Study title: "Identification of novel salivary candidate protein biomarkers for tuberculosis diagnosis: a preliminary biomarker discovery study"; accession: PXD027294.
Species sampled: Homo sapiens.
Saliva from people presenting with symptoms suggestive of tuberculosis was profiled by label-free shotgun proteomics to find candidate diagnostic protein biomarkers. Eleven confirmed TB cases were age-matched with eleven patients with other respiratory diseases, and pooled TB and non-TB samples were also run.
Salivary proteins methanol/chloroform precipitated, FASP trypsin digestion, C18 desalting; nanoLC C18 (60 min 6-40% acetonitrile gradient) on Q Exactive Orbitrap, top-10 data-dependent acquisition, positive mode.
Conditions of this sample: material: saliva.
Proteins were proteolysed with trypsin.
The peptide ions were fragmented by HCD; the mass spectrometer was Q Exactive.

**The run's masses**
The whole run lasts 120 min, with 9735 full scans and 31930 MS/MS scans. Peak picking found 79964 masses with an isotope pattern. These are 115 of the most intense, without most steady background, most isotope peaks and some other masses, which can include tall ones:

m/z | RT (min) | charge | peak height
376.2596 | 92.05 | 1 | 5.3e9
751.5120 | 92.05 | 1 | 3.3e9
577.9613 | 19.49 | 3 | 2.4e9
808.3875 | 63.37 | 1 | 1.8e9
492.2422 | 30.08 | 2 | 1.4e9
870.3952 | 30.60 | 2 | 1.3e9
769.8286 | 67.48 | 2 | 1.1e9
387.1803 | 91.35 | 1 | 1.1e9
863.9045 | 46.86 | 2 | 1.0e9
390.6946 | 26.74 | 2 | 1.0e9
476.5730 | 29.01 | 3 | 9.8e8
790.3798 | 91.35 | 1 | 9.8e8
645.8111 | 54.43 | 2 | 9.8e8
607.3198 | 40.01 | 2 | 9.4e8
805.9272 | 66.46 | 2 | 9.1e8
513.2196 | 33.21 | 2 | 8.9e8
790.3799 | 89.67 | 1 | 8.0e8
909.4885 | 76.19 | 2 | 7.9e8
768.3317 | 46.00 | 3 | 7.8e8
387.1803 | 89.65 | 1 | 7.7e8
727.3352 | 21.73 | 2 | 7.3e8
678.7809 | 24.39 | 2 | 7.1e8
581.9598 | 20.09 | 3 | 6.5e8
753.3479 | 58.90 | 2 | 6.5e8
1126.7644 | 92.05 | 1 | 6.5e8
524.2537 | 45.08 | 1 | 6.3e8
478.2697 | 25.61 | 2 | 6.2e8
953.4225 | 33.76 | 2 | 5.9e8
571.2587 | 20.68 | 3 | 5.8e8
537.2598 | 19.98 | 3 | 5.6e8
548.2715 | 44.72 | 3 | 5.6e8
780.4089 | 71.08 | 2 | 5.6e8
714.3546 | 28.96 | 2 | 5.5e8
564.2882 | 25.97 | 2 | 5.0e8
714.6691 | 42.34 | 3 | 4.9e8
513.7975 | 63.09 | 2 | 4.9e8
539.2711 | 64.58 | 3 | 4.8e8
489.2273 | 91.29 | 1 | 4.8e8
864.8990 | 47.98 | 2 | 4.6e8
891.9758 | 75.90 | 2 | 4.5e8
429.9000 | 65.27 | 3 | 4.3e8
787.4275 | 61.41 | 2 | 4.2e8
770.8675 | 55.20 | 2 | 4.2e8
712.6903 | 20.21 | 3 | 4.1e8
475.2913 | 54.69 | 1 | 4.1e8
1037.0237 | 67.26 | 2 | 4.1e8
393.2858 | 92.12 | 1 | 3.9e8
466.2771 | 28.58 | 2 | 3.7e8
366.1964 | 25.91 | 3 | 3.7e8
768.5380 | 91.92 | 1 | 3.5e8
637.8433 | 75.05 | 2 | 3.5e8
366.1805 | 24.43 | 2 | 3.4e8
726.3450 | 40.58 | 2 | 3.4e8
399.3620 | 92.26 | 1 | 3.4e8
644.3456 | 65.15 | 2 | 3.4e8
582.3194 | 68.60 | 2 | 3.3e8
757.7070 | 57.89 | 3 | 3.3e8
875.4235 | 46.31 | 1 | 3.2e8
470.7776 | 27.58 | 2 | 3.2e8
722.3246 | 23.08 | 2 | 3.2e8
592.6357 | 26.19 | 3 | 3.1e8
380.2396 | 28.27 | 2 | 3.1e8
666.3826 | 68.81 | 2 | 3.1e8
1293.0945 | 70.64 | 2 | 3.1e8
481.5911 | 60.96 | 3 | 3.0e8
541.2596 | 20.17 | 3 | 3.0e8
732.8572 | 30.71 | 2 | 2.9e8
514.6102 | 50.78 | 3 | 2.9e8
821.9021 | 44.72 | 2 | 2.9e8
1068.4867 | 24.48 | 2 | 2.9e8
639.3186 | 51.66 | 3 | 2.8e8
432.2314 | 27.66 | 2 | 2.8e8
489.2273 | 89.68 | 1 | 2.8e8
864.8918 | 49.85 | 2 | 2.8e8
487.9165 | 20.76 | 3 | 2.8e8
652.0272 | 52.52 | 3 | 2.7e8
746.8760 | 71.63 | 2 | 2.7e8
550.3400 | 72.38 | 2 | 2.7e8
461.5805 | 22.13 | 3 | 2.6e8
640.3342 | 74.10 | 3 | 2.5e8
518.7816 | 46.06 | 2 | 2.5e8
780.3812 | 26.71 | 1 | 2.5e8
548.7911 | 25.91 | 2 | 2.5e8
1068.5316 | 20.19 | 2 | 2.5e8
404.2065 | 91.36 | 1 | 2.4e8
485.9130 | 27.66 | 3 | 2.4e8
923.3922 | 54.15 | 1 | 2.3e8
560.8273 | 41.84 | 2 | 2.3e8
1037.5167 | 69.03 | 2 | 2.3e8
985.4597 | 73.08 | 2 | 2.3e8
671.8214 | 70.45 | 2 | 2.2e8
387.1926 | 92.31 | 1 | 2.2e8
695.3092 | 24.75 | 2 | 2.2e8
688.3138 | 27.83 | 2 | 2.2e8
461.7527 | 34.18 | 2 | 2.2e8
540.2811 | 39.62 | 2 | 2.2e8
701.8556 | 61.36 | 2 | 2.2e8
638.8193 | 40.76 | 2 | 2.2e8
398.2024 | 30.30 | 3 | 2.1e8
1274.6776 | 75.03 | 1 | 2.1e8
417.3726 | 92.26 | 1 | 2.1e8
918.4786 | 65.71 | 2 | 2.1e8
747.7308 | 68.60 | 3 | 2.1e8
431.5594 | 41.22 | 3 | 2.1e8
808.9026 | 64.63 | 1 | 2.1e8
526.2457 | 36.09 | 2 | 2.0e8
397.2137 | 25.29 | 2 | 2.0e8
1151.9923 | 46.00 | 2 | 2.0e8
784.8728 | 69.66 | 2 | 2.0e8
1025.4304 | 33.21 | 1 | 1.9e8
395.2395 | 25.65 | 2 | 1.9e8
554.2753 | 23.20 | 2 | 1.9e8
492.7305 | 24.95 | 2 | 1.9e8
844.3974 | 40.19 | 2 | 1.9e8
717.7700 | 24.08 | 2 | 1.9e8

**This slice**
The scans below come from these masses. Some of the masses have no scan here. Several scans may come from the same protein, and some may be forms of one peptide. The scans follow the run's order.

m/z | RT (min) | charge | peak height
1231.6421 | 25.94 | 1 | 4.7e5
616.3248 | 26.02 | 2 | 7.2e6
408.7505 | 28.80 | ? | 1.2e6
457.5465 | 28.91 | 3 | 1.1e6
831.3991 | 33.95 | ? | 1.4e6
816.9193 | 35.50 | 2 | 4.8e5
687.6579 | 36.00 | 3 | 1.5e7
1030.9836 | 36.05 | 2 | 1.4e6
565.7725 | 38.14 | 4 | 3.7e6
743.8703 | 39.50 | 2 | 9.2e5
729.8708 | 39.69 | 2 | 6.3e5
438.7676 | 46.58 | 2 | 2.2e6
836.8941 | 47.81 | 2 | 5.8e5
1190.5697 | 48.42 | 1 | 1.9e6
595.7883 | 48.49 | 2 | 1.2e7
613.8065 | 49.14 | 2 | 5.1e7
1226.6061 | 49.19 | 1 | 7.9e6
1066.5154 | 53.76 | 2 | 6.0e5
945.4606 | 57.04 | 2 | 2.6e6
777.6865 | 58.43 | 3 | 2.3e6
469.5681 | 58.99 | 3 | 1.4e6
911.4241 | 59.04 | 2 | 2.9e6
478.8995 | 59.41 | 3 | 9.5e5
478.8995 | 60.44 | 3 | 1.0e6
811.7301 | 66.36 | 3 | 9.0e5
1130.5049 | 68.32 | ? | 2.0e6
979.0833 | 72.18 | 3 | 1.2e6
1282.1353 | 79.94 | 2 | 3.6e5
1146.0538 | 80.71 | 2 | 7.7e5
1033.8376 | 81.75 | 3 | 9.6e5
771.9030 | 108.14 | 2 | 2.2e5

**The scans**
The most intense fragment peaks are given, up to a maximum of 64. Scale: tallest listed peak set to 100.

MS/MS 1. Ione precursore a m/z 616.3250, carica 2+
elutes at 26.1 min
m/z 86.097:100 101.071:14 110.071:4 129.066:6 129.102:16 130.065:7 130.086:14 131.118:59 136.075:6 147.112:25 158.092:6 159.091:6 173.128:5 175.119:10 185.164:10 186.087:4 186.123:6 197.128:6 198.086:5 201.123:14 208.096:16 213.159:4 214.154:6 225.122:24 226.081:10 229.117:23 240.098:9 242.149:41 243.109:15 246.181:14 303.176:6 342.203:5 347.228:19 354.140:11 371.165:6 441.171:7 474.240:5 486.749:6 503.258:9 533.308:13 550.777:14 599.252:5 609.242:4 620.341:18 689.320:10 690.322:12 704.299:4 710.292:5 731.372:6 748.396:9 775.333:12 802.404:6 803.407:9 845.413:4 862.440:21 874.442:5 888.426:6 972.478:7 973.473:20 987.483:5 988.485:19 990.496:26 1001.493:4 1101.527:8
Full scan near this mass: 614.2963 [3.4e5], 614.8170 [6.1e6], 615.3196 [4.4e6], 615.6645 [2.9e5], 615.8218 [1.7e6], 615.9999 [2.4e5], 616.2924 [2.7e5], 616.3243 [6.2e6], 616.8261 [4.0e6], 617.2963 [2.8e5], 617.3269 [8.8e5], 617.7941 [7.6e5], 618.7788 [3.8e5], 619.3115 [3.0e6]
Candidate sequences:
1. LQQNQSWTVK	99%
Protein: F-box only protein 50 (NCCRP1, Q6ZVX7)
Fragment matches:
- 147.112: y1
- 246.181: y2
- 347.228: y3
- 533.308: y4
- 620.341: y5
- 748.396: y6
- 862.440: y7
- 990.496: y8
- 242.149: b2
- 129.102: y1-H2O
- 130.086: y1-NH3
- 731.372: y6-NH3
- 845.413: y7-NH3
- 973.473: y8-NH3
- 486.749: y8-H2O 2+
- 1101.527: y9-NH3
- 550.777: y9-H2O 2+
- 225.122: b2-NH3
- 214.154: a2
- 173.128: internal TV-CO
- 201.123: internal TV
- 243.109: internal QN
- 371.165: internal QQN
- 86.097: imm L/I
- 101.071: imm Q
- 159.091: imm W

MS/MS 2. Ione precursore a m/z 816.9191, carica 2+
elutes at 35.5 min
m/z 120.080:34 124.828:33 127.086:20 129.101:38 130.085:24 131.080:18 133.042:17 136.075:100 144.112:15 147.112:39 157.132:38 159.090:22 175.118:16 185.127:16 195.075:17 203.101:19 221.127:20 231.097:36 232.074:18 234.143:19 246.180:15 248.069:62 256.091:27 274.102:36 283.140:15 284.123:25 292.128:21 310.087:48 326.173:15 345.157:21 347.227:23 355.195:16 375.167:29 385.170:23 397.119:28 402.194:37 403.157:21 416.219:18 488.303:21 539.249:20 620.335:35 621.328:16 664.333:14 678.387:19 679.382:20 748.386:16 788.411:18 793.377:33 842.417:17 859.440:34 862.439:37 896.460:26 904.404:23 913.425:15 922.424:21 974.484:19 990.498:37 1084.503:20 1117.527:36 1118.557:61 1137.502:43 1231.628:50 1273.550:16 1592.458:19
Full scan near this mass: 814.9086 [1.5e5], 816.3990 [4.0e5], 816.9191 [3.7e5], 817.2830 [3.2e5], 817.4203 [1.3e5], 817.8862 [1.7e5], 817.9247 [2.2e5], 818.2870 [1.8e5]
Compared with scan 1, the neutral mass is about 401.19 Da heavier. Recurring here: that scan's y1, y2, y3, y5, y6, y7 and y8.
Candidate sequences:
1. TEK(carb)LQQNQSWTVK	65%
2. (carb)-TEKLQQNQSWTVK	25%
Same sequence; the site is what is uncertain.
Protein: F-box only protein 50 (NCCRP1, Q6ZVX7)
Fragment matches (top candidate):
- 147.112: y1
- 246.180: y2
- 347.227: y3
- 620.335: y5
- 748.386: y6
- 862.439: y7
- 990.498: y8
- 1118.557: y9
- 1231.628: y10
- 231.097: b2
- 402.194: b3
- 129.101: y1-H2O
- 130.085: y1-NH3
- 385.170: b3-NH3
- 203.101: a2
- 375.167: internal SWT
- 159.090: imm W

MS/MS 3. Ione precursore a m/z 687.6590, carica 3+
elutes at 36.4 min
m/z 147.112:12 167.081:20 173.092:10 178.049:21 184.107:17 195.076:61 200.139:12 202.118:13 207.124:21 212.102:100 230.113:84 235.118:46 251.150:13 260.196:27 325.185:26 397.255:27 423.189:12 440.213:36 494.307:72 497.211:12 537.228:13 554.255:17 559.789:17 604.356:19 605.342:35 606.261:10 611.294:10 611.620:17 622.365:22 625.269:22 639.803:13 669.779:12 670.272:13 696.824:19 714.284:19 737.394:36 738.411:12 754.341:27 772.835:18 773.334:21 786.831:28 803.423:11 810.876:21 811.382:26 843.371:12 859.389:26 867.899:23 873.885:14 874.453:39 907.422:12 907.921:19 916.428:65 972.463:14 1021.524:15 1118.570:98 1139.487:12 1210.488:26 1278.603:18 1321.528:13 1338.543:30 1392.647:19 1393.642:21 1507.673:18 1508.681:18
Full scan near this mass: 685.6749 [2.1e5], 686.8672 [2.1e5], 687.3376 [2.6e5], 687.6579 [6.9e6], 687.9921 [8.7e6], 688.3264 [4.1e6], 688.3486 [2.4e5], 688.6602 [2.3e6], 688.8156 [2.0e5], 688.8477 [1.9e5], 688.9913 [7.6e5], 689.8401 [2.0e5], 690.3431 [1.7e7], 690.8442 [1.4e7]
Candidate sequences:
1. TQPNLDNC(cam)PFHDQPHLK	99%
Protein: Cystatin-C (CST3, P01034)
Fragment matches:
- 147.112: y1
- 260.196: y2
- 397.255: y3
- 494.307: y4
- 622.365: y5
- 737.394: y6
- 874.453: y7
- 1021.524: y8
- 1118.570: y9
- 559.789: y9 2+
- 1278.603: y10
- 639.803: y10 2+
- 1392.647: y11
- 696.824: y11 2+
- 1507.673: y12
- 754.341: y12 2+
- 810.876: y13 2+
- 867.899: y14 2+
- 916.428: y15 2+
- 230.113: b2
- 605.342: y5-NH3
- 859.389: y14-NH3 2+
- 907.422: y15-H2O 2+
- 907.921: y15-NH3 2+
- 212.102: b2-H2O
- 202.118: a2
- 207.124: internal PH-CO
- 235.118: internal PH
- 251.150: internal HL
- 325.185: internal PNL
- 440.213: internal PNLD
- 497.211: internal PFHD
- 554.255: internal PNLDN
- 625.269: internal PFHDQ
- 714.284: internal PNLDNC(cam)
- 811.382: y13 2+ 13C
- 1393.642: y11 13C
- 1508.681: y12 13C

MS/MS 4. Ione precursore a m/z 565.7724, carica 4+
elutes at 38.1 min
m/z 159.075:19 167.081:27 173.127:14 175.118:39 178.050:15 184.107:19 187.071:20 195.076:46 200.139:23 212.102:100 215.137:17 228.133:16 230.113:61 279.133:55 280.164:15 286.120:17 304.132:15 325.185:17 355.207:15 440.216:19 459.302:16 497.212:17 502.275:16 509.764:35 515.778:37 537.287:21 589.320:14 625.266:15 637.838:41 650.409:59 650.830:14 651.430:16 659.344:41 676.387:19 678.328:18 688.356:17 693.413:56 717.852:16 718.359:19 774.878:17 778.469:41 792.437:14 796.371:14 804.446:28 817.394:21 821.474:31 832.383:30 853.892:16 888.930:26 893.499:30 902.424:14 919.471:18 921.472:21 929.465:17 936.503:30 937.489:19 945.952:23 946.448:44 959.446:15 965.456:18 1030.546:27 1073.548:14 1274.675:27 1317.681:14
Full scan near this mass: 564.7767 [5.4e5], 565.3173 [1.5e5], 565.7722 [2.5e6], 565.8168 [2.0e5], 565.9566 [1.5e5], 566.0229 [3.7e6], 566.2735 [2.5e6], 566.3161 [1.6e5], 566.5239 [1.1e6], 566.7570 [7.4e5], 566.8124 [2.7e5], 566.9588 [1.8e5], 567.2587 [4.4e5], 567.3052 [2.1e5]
Candidate sequences: no confident match

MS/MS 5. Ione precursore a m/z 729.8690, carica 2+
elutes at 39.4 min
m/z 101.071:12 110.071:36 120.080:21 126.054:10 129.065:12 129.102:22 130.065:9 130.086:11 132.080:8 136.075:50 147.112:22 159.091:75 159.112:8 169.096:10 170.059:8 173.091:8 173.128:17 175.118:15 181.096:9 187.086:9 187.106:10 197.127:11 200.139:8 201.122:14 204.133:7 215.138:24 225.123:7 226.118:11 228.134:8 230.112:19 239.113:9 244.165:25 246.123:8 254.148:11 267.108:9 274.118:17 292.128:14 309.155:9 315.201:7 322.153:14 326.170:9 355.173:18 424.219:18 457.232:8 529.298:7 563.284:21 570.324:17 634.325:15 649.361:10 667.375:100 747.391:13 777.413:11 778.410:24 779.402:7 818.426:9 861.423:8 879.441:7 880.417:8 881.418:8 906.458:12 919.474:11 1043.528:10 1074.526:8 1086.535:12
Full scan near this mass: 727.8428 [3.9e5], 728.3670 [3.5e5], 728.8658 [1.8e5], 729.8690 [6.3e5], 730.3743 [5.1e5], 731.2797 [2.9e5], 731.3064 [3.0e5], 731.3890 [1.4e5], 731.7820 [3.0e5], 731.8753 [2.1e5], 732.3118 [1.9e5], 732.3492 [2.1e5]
Candidate sequences:
1. VSWYQQPPGTAPK	99%
Protein: Immunoglobulin lambda variable 2-18 (IGLV2-18, A0A075B6J9)
Fragment matches:
- 147.112: y1
- 244.165: y2
- 315.201: y3
- 570.324: y6
- 667.375: y7
- 187.106: b2
- 129.102: y1-H2O
- 130.086: y1-NH3
- 649.361: y7-H2O
- 778.410: y8-NH3
- 906.458: y9-NH3
- 169.096: b2-H2O
- 355.173: b3-H2O
- 159.112: a2
- 173.091: internal TA
- 226.118: internal QP
- 230.112: internal GTA
- 246.123: internal SW-CO
- 274.118: internal SW
- 292.128: internal YQ
- 424.219: internal PPGTA
- 101.071: imm Q
- 136.075: imm Y
- 159.091: imm W

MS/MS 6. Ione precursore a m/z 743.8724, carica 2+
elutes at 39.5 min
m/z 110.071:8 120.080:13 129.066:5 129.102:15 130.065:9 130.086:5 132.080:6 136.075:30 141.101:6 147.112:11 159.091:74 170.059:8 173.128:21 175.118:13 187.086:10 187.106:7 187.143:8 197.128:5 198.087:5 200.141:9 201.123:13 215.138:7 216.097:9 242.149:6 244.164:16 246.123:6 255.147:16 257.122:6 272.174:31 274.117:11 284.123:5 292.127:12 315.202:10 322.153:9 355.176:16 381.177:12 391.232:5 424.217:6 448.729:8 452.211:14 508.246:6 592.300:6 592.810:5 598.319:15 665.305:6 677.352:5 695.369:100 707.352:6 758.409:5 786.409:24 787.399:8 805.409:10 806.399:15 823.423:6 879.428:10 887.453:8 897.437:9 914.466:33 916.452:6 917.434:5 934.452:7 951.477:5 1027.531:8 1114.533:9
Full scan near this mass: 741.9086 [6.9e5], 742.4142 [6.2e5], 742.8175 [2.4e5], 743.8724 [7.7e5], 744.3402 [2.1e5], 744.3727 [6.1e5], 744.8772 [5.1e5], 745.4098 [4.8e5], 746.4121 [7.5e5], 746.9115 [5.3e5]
Relative to scan 5, the neutral mass is about 28.01 Da heavier. The peaks in common include scan 5's b2, y1, y2 and y3. Moved by the same mass: that scan's y6 to 598.319, y7 to 695.369.
Candidate sequences:
1. VSWYQQPPGT(fo)APK	85%
Protein: Immunoglobulin lambda variable 2-18 (IGLV2-18, A0A075B6J9)
Fragment matches:
- 147.112: y1
- 244.164: y2
- 315.202: y3
- 598.319: y6
- 695.369: y7
- 823.423: y8
- 951.477: y9
- 1114.533: y10
- 187.106: b2
- 129.102: y1-H2O
- 130.086: y1-NH3
- 677.352: y7-H2O
- 805.409: y8-H2O
- 806.399: y8-NH3
- 934.452: y9-NH3
- 355.176: b3-H2O
- 246.123: internal SW-CO
- 257.122: internal QQ
- 274.117: internal SW
- 284.123: internal PGT(fo)
- 292.127: internal YQ
- 381.177: internal PPGT(fo)
- 452.211: internal PPGT(fo)A
- 136.075: imm Y
- 159.091: imm W

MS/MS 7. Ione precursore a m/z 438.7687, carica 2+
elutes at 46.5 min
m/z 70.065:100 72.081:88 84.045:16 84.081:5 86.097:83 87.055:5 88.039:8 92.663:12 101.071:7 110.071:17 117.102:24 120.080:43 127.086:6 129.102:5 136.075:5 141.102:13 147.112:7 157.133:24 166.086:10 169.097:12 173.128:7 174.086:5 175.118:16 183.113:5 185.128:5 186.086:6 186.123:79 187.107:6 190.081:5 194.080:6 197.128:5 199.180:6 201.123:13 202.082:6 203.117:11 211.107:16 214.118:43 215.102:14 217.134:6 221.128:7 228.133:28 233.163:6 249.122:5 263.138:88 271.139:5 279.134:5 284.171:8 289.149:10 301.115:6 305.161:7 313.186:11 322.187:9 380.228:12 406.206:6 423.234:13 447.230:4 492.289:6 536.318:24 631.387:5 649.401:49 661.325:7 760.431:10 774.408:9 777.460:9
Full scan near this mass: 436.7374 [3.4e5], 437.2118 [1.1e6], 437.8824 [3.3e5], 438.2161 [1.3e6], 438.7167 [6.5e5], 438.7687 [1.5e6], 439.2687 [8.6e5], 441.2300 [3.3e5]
Candidate sequences:
1. VQIITFR	99%
Protein: Lactoperoxidase (LPO, P22079)
Fragment matches:
- 175.118: y1
- 322.187: y2
- 423.234: y3
- 536.318: y4
- 649.401: y5
- 777.460: y6
- 228.133: b2
- 305.161: y2-NH3
- 406.206: y3-NH3
- 631.387: y5-H2O
- 760.431: y6-NH3
- 380.228: y6-H2O 2+
- 211.107: b2-NH3
- 72.081: imm V
- 84.045: imm Q-NH3
- 86.097: imm L/I
- 101.071: imm Q
- 120.080: imm F

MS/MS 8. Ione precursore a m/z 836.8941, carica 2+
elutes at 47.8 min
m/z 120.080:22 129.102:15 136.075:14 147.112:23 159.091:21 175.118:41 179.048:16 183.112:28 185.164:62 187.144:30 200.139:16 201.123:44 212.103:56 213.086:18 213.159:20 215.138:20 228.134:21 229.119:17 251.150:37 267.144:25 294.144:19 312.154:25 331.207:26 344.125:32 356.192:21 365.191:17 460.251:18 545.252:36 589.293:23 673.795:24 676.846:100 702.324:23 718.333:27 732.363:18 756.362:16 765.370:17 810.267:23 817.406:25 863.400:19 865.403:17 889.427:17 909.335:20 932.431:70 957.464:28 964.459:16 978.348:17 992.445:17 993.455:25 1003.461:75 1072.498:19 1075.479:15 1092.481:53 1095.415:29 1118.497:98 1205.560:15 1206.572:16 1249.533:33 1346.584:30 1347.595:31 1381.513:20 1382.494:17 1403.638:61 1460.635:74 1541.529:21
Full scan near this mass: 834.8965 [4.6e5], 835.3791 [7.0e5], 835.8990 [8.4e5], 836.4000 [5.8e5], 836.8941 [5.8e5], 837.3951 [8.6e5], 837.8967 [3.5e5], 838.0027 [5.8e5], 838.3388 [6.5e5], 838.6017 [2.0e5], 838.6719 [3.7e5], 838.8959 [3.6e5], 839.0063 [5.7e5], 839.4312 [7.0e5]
Candidate sequences:
1. LVGGPMDAS(fo)VEEEGVR	90%
Protein: Cystatin-C (CST3, P01034)
Fragment matches:
- 175.118: y1
- 331.207: y3
- 460.251: y4
- 589.293: y5
- 718.333: y6
- 817.406: y7
- 932.431: y8
- 1003.461: y9
- 1118.497: y10
- 1249.533: y11
- 1346.584: y12
- 673.795: y12 2+
- 1460.635: y14
- 213.159: b2
- 185.164: a2
- 212.103: internal GGP
- 344.125: internal PMD
- 1347.595: y12 13C

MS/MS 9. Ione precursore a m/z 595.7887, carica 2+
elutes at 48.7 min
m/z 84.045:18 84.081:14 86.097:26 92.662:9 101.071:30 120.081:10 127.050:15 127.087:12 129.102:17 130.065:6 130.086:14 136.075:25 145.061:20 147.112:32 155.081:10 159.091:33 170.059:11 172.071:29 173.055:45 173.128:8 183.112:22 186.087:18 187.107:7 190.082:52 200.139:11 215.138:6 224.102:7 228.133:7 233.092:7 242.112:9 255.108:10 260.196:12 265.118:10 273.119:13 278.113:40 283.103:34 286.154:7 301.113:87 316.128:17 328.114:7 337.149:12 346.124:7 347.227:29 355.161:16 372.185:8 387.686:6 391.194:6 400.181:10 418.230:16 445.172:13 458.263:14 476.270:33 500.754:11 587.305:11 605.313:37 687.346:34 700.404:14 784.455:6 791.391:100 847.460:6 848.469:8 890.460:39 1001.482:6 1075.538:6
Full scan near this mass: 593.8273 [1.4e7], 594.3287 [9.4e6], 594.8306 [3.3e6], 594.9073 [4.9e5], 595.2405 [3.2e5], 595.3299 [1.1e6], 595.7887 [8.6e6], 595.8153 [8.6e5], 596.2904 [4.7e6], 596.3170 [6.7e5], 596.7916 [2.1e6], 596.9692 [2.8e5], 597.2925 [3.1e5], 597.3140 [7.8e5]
Candidate sequences:
1. N(deam)GQVWEESLK	99%
Protein: Lactoperoxidase (LPO, P22079)
Fragment matches:
- 147.112: y1
- 260.196: y2
- 347.227: y3
- 476.270: y4
- 605.313: y5
- 791.391: y6
- 890.460: y7
- 1075.538: y9
- 173.055: b2
- 301.113: b3
- 400.181: b4
- 129.102: y1-H2O
- 130.086: y1-NH3
- 458.263: y4-H2O
- 587.305: y5-H2O
- 387.686: y6-NH3 2+
- 1001.482: y8-NH3
- 500.754: y8-H2O 2+
- 283.103: b3-H2O
- 145.061: a2
- 273.119: a3
- 372.185: a4
- 186.087: internal GQ
- 200.139: internal QV-CO
- 228.133: internal QV
- 286.154: internal VW
- 316.128: internal WE
- 328.114: internal EES-H2O
- 346.124: internal EES
- 445.172: internal WEE
- 84.045: imm E-H2O
- 84.081: imm K-NH3
- 86.097: imm L/I
- 101.071: imm Q
- 159.091: imm W

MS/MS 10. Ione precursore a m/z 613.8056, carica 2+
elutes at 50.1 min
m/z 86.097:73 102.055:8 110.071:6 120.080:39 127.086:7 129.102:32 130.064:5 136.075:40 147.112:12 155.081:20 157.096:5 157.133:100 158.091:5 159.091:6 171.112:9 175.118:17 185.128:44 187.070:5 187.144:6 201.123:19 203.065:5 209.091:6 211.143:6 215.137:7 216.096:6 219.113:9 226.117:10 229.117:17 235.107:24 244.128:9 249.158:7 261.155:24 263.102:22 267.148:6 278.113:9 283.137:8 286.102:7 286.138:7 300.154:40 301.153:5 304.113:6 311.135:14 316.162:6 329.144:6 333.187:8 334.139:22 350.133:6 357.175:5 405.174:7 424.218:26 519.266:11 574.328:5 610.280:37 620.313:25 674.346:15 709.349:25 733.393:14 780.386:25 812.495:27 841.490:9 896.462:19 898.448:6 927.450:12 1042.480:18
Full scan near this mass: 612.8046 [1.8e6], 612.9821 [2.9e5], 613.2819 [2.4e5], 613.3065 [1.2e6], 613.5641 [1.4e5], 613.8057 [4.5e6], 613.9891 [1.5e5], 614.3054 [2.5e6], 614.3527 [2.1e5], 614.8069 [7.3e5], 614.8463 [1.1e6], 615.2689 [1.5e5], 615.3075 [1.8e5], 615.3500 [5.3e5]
Candidate sequences:
1. ALDFAVGEYNK	99%
Protein: Cystatin-C (CST3, P01034)
Fragment matches:
- 147.112: y1
- 261.155: y2
- 424.218: y3
- 610.280: y5
- 709.349: y6
- 780.386: y7
- 927.450: y8
- 1042.480: y9
- 185.128: b2
- 300.154: b3
- 674.346: b7
- 129.102: y1-H2O
- 244.128: y2-NH3
- 157.133: a2
- 157.096: internal VG
- 171.112: internal AV
- 187.070: internal GE
- 201.123: internal LD-CO
- 219.113: internal FA
- 229.117: internal LD
- 235.107: internal DF-CO
- 263.102: internal DF
- 278.113: internal YN
- 286.138: internal VGE
- 334.139: internal DFA
- 350.133: internal GEY
- 357.175: internal AVGE
- 86.097: imm L/I
- 102.055: imm E
- 120.080: imm F
- 136.075: imm Y

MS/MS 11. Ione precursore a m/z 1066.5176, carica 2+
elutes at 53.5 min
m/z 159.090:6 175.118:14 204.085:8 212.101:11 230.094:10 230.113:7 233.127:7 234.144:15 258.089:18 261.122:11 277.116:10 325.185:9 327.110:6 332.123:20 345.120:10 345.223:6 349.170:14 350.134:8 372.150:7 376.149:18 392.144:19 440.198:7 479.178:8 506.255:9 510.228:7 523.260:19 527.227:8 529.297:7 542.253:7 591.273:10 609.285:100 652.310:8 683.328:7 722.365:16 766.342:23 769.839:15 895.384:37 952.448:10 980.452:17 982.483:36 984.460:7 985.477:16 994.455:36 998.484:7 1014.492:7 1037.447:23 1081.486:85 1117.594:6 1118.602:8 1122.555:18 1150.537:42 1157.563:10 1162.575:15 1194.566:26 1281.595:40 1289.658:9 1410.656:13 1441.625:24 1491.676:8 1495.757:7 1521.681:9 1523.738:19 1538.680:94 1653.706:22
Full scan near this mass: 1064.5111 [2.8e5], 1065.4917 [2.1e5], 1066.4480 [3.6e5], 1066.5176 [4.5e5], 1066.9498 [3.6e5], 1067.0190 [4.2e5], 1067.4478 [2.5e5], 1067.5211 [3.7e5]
Candidate sequences:
1. AVNQEVSDHGLPYLPYDSK	99%
Protein: Lactoperoxidase (LPO, P22079)
Fragment matches:
- 234.144: y2
- 349.170: y3
- 609.285: y5
- 722.365: y6
- 982.483: y8
- 1289.658: y11
- 542.253: b5
- 1037.447: b10
- 1150.537: b11
- 1410.656: b13
- 1523.738: b14
- 591.273: y5-H2O
- 510.228: b10-H2O 2+
- 984.460: b18-H2O 2+
- 1122.555: a11
- 372.150: internal NQE
- 376.149: internal PYD

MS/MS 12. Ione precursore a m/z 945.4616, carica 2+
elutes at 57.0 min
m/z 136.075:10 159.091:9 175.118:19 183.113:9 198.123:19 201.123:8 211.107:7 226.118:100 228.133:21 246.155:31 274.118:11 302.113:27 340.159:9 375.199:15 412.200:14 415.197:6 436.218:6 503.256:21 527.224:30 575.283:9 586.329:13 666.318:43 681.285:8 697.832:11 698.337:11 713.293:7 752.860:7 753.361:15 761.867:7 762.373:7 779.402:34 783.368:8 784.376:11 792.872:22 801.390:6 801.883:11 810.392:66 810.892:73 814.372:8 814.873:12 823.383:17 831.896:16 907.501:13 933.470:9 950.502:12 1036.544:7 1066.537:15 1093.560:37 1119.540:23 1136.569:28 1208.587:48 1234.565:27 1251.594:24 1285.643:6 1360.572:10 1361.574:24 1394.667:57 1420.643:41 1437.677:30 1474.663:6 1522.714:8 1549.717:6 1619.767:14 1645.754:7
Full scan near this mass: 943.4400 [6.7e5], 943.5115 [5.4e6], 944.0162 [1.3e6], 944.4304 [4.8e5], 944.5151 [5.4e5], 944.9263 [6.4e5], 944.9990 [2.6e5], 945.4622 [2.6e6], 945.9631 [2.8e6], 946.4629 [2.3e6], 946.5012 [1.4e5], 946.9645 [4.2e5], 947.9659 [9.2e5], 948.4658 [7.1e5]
Candidate sequences: no peptide assigned

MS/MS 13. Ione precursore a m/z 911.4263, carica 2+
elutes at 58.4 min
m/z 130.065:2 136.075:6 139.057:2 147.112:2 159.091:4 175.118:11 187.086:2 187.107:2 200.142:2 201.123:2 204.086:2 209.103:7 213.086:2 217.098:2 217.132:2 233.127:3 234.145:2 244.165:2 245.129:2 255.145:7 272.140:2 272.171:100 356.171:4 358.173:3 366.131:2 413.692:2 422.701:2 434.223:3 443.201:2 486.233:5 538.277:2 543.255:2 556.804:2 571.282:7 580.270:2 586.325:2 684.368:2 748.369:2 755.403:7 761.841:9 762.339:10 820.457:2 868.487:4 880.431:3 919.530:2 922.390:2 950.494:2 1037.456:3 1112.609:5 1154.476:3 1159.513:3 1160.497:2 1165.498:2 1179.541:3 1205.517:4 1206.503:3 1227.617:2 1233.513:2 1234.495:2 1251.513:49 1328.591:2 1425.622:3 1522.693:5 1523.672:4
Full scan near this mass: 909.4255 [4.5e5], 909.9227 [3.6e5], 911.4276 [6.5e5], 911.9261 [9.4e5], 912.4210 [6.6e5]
Candidate sequences:
1. WIPPYQGYS(fo)ESVDPR	40%
2. WIPPYQGYSES(fo)VDPR	40%
Same sequence; the site is what is uncertain.
Protein: Lactoperoxidase (LPO, P22079)
Fragment matches (top candidate):
- 175.118: y1
- 272.171: y2
- 1037.456: y9
- 1165.498: y10
- 1328.591: y11
- 1425.622: y12
- 1522.693: y13
- 761.841: y13 2+
- 255.145: y2-NH3
- 187.107: internal SV
- 213.086: internal DP
- 358.173: internal PPY
- 486.233: internal PPYQ
- 543.255: internal PPYQG
- 136.075: imm Y
- 159.091: imm W
- 762.339: y13 2+ 13C

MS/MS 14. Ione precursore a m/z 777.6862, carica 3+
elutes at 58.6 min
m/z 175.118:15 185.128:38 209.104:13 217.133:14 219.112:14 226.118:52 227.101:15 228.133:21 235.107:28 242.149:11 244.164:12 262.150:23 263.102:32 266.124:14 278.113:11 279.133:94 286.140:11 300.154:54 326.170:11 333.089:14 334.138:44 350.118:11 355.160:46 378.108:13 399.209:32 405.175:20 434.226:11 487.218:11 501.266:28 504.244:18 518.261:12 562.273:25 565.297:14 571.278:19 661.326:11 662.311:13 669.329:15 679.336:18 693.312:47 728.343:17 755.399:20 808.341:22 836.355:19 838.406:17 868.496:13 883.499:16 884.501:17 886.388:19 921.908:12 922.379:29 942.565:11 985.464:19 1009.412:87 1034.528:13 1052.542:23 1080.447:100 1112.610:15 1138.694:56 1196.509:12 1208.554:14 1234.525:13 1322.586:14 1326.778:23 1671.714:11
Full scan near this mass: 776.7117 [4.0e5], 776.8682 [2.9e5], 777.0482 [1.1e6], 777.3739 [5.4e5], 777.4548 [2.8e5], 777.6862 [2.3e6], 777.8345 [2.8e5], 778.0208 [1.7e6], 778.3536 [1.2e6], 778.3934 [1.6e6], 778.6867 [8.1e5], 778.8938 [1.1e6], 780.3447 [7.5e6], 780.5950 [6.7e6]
Candidate sequences: no confident match

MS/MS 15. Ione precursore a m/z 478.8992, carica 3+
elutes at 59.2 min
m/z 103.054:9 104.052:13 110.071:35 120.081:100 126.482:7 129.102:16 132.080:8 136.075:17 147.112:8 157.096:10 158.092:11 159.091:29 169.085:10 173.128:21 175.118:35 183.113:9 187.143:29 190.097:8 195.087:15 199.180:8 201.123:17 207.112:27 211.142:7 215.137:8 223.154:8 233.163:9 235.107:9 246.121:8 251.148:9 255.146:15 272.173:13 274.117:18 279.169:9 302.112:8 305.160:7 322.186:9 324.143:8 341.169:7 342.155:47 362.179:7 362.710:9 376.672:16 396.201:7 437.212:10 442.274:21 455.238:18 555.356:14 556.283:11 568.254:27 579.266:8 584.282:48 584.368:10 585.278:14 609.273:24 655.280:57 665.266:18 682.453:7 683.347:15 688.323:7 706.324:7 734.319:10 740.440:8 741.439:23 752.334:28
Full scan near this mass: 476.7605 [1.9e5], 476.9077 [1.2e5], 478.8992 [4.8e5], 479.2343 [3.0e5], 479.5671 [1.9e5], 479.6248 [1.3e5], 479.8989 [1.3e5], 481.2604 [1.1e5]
Candidate sequences:
1. FGHLEVPSS(fo)MFR	85%
Protein: Lactoperoxidase (LPO, P22079)
Fragment matches:
- 175.118: y1
- 322.186: y2
- 568.254: y4
- 655.280: y5
- 752.334: y6
- 376.672: y6 2+
- 342.155: b3
- 455.238: b4
- 584.282: b5
- 683.347: b6
- 158.092: y1-NH3
- 305.160: y2-NH3
- 734.319: y6-H2O
- 324.143: b3-H2O
- 556.283: a5
- 195.087: internal GH
- 223.154: internal HL-CO
- 251.148: internal HL
- 437.212: internal GHLE
- 104.052: imm M
- 110.071: imm H
- 120.081: imm F

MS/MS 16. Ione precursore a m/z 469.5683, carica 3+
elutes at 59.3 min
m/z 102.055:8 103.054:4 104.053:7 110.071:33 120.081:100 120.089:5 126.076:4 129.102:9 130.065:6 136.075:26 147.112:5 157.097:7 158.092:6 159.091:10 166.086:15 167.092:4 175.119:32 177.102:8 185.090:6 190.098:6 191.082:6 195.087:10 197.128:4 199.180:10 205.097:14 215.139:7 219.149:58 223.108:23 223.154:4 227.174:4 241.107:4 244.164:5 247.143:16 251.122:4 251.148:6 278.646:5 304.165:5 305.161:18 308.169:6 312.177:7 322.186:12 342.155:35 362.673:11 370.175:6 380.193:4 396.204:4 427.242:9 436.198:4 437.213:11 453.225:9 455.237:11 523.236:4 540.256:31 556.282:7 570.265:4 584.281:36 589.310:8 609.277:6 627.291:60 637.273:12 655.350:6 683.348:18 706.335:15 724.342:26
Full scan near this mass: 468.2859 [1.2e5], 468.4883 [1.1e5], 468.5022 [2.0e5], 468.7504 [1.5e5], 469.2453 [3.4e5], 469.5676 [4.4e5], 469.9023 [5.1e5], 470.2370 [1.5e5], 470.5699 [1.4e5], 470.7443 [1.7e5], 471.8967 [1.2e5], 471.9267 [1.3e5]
Compared with scan 15, the neutral mass is about 27.99 Da lighter. The peaks in common include that scan's b3, b4, b5, b6, y1 and y2. Shifted by that mass, divided by the ion's charge: that scan's y4 to 540.256, y5 to 627.291, y6 to 724.342, y6 2+ to 362.673.
Candidate sequences:
1. FGHLEVPSSMFR	99%
Protein: Lactoperoxidase (LPO, P22079)
Fragment matches:
- 175.119: y1
- 322.186: y2
- 453.225: y3
- 540.256: y4
- 627.291: y5
- 724.342: y6
- 362.673: y6 2+
- 205.097: b2
- 342.155: b3
- 455.237: b4
- 584.281: b5
- 683.348: b6
- 158.092: y1-NH3
- 305.161: y2-NH3
- 436.198: y3-NH3
- 523.236: y4-NH3
- 609.277: y5-H2O
- 706.335: y6-H2O
- 177.102: a2
- 427.242: a4
- 556.282: a5
- 655.350: a6
- 157.097: internal PS-CO
- 167.092: internal GH-CO
- 185.090: internal PS
- 195.087: internal GH
- 197.128: internal VP
- 223.154: internal HL-CO
- 251.148: internal HL
- 308.169: internal GHL
- 380.193: internal HLE
- 437.213: internal GHLE
- 102.055: imm E
- 104.053: imm M
- 110.071: imm H
- 120.081: imm F

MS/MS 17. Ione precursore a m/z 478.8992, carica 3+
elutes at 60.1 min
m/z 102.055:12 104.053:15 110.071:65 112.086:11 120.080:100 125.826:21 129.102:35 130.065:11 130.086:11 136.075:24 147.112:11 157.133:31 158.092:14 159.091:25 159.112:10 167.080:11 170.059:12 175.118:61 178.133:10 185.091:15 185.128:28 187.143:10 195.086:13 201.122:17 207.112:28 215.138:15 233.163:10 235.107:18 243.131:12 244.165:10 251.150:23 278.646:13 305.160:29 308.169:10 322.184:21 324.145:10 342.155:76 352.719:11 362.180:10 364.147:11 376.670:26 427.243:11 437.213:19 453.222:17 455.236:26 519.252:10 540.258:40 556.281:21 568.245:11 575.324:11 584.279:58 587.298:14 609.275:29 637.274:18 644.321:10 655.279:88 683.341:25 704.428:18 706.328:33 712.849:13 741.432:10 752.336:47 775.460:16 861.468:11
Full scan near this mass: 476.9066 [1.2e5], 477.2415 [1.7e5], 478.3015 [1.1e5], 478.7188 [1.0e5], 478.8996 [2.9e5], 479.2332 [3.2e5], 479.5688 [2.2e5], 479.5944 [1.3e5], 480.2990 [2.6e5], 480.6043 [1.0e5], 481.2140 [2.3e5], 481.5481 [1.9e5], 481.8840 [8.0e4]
Same precursor as scan 15. A modification may sit on another residue here, which would move the fragments between the two sites. The peaks in common include scan 15's b4, b5, b6, y1, y2, y5, y6 and y6 2+.
Candidate sequences:
1. FGHLEVPS(fo)SMFR	70%
2. FGHLEVPSS(fo)MFR	20%
Same sequence; the site is what is uncertain.
Protein: Lactoperoxidase (LPO, P22079)
Fragment matches (top candidate):
- 175.118: y1
- 322.184: y2
- 453.222: y3
- 540.258: y4
- 655.279: y5
- 752.336: y6
- 376.670: y6 2+
- 644.321: y11 2+
- 342.155: b3
- 455.236: b4
- 584.279: b5
- 683.341: b6
- 158.092: y1-NH3
- 305.160: y2-NH3
- 637.274: y5-H2O
- 324.145: b3-H2O
- 427.243: a4
- 556.281: a5
- 195.086: internal GH
- 215.138: internal LE-CO
- 243.131: internal LE
- 251.150: internal HL
- 308.169: internal GHL
- 437.213: internal GHLE
- 102.055: imm E
- 104.053: imm M
- 110.071: imm H
- 112.086: imm R-NH3
- 120.080: imm F

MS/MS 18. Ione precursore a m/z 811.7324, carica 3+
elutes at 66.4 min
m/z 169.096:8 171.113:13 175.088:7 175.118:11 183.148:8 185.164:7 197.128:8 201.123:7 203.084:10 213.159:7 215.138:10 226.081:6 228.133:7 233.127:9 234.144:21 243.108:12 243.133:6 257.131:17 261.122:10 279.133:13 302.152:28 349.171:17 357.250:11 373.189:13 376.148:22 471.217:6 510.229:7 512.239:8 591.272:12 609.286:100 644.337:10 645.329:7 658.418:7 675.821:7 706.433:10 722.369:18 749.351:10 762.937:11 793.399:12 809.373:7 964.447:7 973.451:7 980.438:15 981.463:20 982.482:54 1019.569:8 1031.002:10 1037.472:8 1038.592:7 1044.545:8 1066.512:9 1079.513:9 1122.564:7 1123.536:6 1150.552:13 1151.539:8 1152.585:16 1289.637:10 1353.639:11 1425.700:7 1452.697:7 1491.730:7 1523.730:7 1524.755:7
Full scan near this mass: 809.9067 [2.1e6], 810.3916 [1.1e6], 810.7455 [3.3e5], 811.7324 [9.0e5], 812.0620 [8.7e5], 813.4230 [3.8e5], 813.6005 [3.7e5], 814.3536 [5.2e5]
Compared with scan 11, the neutral mass is about 301.15 Da heavier. Shared peaks include scan 11's y2, y3, y5, y6, y8 and y11.
Candidate sequences:
1. GLMAVNQEVSDHGLPYLPYDSK	99%
Protein: Lactoperoxidase (LPO, P22079)
Fragment matches:
- 234.144: y2
- 349.171: y3
- 175.088: y3 2+
- 512.239: y4
- 609.286: y5
- 722.369: y6
- 982.482: y8
- 1152.585: y10
- 1289.637: y11
- 645.329: y11 2+
- 981.463: y17 2+
- 1031.002: y18 2+
- 1066.512: y19 2+
- 171.113: b2
- 302.152: b3
- 373.189: b4
- 591.272: y5-H2O
- 1123.536: y20-NH3 2+
- 203.084: internal MA
- 233.127: internal PY-CO
- 243.108: internal NQ
- 261.122: internal PY
- 376.148: internal PYD
- 471.217: internal VNQE
- 749.351: internal PYLPYD

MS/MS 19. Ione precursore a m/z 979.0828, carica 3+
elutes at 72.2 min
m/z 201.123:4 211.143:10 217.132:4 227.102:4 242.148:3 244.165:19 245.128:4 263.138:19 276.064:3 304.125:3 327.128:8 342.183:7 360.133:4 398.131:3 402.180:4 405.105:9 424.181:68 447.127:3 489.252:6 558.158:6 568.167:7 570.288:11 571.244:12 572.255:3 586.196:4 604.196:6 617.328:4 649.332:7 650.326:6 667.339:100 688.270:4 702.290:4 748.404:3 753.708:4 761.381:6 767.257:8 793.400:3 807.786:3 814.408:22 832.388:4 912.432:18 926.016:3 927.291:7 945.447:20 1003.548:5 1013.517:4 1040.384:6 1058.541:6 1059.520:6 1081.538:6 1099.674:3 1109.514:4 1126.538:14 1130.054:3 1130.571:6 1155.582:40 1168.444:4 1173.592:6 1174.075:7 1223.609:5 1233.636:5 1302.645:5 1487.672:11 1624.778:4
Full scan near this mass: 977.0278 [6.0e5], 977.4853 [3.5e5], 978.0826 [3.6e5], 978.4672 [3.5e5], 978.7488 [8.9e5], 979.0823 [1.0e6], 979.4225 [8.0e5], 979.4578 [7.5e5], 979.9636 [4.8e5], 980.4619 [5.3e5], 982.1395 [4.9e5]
Candidate sequences:
1. AQC(cam)DEYC(cam)IQGDNC(cam)FP(ox)IMFPPNDPK as its M+3 isotope	90%
Protein: Lactoperoxidase (LPO, P22079)
Fragment matches:
- 244.165: y2
- 570.288: y5
- 667.339: y6
- 814.408: y7
- 945.447: y8
- 1058.541: y9
- 360.133: b3
- 604.196: b5
- 767.257: b6
- 927.291: b7
- 1040.384: b8
- 1168.444: b9
- 649.332: y6-H2O
- 650.326: y6-NH3
- 586.196: b5-H2O
- 327.128: internal PND
- 342.183: internal FPP
- 402.180: internal C(cam)IQ
- 405.105: internal C(cam)DE
- 424.181: internal PPND
- 447.127: internal GDNC(cam)
- 489.252: internal IMFP
- 568.167: internal C(cam)DEY

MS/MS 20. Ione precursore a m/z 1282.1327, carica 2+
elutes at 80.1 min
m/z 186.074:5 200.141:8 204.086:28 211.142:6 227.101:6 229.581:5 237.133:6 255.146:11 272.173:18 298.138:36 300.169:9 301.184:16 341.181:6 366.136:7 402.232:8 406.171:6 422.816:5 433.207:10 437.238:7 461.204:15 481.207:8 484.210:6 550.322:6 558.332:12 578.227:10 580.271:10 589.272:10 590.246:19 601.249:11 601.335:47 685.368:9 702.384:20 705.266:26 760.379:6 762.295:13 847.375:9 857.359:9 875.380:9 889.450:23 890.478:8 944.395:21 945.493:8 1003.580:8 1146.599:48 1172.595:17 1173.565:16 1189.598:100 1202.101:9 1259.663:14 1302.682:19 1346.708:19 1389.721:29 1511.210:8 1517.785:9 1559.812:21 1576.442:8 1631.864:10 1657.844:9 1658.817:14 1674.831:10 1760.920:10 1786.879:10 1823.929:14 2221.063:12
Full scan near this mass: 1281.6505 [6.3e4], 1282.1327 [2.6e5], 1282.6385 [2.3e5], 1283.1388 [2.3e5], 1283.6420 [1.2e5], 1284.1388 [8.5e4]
Candidate sequences:
1. WLPAEYEDGLSLPFGWTPGK(carb)TR	35%
Protein: Lactoperoxidase (LPO, P22079), if the peptide is right
Fragment matches:
- 601.335: y5
- 702.384: y6
- 945.493: y8
- 1189.598: y10
- 1302.682: y11
- 1389.721: y12
- 1559.812: y14
- 1674.831: y15
- 300.169: b2
- 760.379: b6
- 685.368: y6-NH3
- 1172.595: y10-NH3
- 1657.844: y15-NH3
- 1786.879: y16-NH3
- 272.173: a2
- 298.138: internal PAE
- 589.272: internal PFGWT
- 705.266: internal PAEYED

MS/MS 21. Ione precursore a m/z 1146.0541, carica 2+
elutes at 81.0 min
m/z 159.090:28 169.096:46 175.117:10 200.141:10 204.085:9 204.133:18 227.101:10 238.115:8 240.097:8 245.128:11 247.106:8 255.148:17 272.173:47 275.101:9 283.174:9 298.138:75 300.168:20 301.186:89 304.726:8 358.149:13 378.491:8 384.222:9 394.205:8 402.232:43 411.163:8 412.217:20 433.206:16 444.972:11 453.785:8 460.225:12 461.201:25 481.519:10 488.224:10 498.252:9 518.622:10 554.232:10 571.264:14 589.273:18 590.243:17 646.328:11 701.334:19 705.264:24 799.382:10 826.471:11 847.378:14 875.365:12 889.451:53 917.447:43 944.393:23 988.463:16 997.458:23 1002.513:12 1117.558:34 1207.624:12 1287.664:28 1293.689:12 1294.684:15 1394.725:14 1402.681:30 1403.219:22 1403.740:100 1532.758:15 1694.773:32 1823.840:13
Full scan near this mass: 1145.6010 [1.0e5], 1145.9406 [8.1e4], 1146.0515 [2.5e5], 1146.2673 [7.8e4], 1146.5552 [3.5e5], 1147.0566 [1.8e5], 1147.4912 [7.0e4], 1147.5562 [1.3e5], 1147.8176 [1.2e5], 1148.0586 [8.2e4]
Candidate sequences:
1. WLPAEYEDGLS(fo)LPFGWTPGK	35%
Protein: Lactoperoxidase (LPO, P22079), if the peptide is right
Fragment matches:
- 204.133: y2
- 301.186: y3
- 402.232: y4
- 889.451: y8
- 1117.558: y10
- 1287.664: y12
- 1402.681: y13
- 1823.840: y16
- 300.168: b2
- 283.174: y3-H2O
- 384.222: y4-H2O
- 272.173: a2
- 298.138: internal PAE
- 461.201: internal PAEY
- 488.224: internal PFGW
- 589.273: internal PFGWT
- 590.243: internal PAEYE
- 705.264: internal PAEYED
- 159.090: imm W

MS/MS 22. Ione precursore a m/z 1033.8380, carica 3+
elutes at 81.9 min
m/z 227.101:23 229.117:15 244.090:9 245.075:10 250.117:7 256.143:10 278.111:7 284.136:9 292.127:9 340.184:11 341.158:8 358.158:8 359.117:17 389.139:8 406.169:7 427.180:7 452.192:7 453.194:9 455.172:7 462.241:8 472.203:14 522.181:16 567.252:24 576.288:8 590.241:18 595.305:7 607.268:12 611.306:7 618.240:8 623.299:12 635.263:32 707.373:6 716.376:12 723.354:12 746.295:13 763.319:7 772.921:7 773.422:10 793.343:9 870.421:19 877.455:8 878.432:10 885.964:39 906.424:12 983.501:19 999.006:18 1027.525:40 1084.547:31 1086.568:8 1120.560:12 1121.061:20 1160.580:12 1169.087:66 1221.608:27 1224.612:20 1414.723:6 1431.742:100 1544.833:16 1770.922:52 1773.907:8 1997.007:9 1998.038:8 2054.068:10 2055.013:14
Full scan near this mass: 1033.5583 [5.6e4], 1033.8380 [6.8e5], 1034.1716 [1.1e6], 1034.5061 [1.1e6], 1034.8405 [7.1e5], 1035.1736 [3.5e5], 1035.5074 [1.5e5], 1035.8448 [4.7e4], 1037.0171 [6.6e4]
Candidate sequences:
1. LDENYQPWGPEPELPLHTLFFNTWR	99%
Protein: Lactoperoxidase (LPO, P22079)
Fragment matches:
- 462.241: y3
- 576.288: y4
- 723.354: y5
- 870.421: y6
- 983.501: y7
- 1084.547: y8
- 1221.608: y9
- 611.306: y9 2+
- 1431.742: y11
- 716.376: y11 2+
- 1544.833: y12
- 772.921: y12 2+
- 1770.922: y14
- 885.964: y14 2+
- 1997.007: y16
- 999.006: y16 2+
- 1027.525: y17 2+
- 1120.560: y18 2+
- 1169.087: y19 2+
- 229.117: b2
- 358.158: b3
- 472.203: b4
- 635.263: b5
- 763.319: b6
- 1414.723: y11-NH3
- 707.373: y11-H2O 2+
- 877.455: y14-NH3 2+
- 1160.580: y19-NH3 2+
- 1224.612: y20-NH3 2+
- 455.172: b4-NH3
- 618.240: b5-NH3
- 746.295: b6-NH3
- 607.268: a5
- 227.101: internal PE
- 244.090: internal EN
- 245.075: internal DE
- 250.117: internal NY-CO
- 256.143: internal PW-CO
- 278.111: internal NY
- 284.136: internal PW
- 292.127: internal YQ
- 340.184: internal PEL
- 341.158: internal PWG
- 359.117: internal DEN
- 406.169: internal NYQ
- 453.194: internal PEPE
- 522.181: internal DENY
- 567.252: internal PWGPE
- 773.422: y12 2+ 13C
- 1121.061: y18 2+ 13C

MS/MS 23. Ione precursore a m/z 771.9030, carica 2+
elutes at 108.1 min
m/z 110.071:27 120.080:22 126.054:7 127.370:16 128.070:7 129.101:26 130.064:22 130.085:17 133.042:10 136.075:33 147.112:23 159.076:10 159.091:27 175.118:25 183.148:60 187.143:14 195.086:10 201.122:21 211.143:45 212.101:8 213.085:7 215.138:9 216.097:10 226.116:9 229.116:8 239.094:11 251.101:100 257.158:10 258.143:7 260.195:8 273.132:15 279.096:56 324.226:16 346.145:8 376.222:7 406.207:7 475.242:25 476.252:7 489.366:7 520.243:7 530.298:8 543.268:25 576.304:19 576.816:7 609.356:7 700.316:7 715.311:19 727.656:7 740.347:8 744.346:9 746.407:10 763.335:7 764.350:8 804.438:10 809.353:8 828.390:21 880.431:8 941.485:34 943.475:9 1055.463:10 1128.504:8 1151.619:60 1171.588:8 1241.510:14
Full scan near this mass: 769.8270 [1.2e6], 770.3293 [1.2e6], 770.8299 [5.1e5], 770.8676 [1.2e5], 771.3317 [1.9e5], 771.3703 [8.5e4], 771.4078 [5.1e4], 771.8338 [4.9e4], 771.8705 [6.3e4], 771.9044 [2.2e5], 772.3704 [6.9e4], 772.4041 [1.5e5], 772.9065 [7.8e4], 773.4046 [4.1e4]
Candidate sequences:
1. DYLPILLGDHMQK	99%
Protein: Lactoperoxidase (LPO, P22079)
Fragment matches:
- 147.112: y1
- 406.207: y3
- 543.268: y4
- 715.311: y6
- 828.390: y7
- 941.485: y8
- 1151.619: y10
- 576.304: y10 2+
- 279.096: b2
- 129.101: y1-H2O
- 130.085: y1-NH3
- 257.158: y2-H2O
- 258.143: y2-NH3
- 251.101: a2
- 324.226: internal LPI
- 609.356: internal PILLGD
- 110.071: imm H
- 136.075: imm Y

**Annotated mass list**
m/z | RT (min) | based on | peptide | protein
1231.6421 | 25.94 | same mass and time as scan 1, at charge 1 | LQQNQSWTVK | NCCRP1
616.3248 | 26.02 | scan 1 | LQQNQSWTVK | NCCRP1
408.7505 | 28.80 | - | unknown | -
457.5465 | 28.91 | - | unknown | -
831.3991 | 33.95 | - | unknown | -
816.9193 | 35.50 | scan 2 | TEK(carb)LQQNQSWTVK (site uncertain) | NCCRP1
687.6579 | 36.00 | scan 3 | TQPNLDNC(cam)PFHDQPHLK | CST3
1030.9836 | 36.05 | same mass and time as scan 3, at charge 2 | TQPNLDNC(cam)PFHDQPHLK | CST3
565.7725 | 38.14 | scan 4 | unknown | -
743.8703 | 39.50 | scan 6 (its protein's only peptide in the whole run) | VSWYQQPPGT(fo)APK | IGLV2-18 (rests on one peptide)
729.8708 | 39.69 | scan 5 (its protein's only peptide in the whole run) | VSWYQQPPGTAPK | IGLV2-18 (rests on one peptide)
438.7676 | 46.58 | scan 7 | VQIITFR | LPO
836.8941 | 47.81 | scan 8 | LVGGPMDAS(fo)VEEEGVR | CST3
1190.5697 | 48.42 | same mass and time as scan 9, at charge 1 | N(deam)GQVWEESLK | LPO
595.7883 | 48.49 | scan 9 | N(deam)GQVWEESLK | LPO
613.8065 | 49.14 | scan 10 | ALDFAVGEYNK | CST3
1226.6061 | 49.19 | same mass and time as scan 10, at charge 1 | ALDFAVGEYNK | CST3
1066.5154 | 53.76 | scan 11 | AVNQEVSDHGLPYLPYDSK | LPO
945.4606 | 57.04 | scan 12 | unknown | -
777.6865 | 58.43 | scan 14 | unknown | -
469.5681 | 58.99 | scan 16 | FGHLEVPSSMFR | LPO
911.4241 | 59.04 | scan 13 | WIPPYQGYS(fo)ESVDPR (site uncertain) | LPO
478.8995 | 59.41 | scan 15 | FGHLEVPSS(fo)MFR | LPO
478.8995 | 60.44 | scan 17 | FGHLEVPS(fo)SMFR (site uncertain) | LPO
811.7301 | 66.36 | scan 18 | GLMAVNQEVSDHGLPYLPYDSK | LPO
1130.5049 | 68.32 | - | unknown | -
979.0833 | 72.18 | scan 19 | AQC(cam)DEYC(cam)IQGDNC(cam)FP(ox)IMFPPNDPK as its M+3 isotope | LPO
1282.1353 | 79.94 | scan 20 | WLPAEYEDGLSLPFGWTPGK(carb)TR (only a guess) | LPO, if the peptide is right
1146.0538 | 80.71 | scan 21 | WLPAEYEDGLS(fo)LPFGWTPGK (only a guess) | LPO, if the peptide is right
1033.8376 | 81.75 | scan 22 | LDENYQPWGPEPELPLHTLFFNTWR | LPO
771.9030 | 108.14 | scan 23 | DYLPILLGDHMQK | LPO

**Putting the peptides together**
- Scans 1 and 2: 2 peptides of F-box only protein 50 (NCCRP1, Q6ZVX7). These scans cover residues 143-155 of its 275 residues.
- Scans 3, 8 and 10: 3 peptides of Cystatin-C (CST3, P01034). These scans cover residues 35-50, 52-62 and 102-118 of its 146 residues.
- Scans 7, 9, 11, 13, 15, 16, 17, 18, 19, 22 and 23: 9 peptides of Lactoperoxidase (LPO, P22079). These scans cover residues 87-96, 244-267, 328-349, 421-455 and 466-502 of its 712 residues. Scans 20 and 21 may belong here too.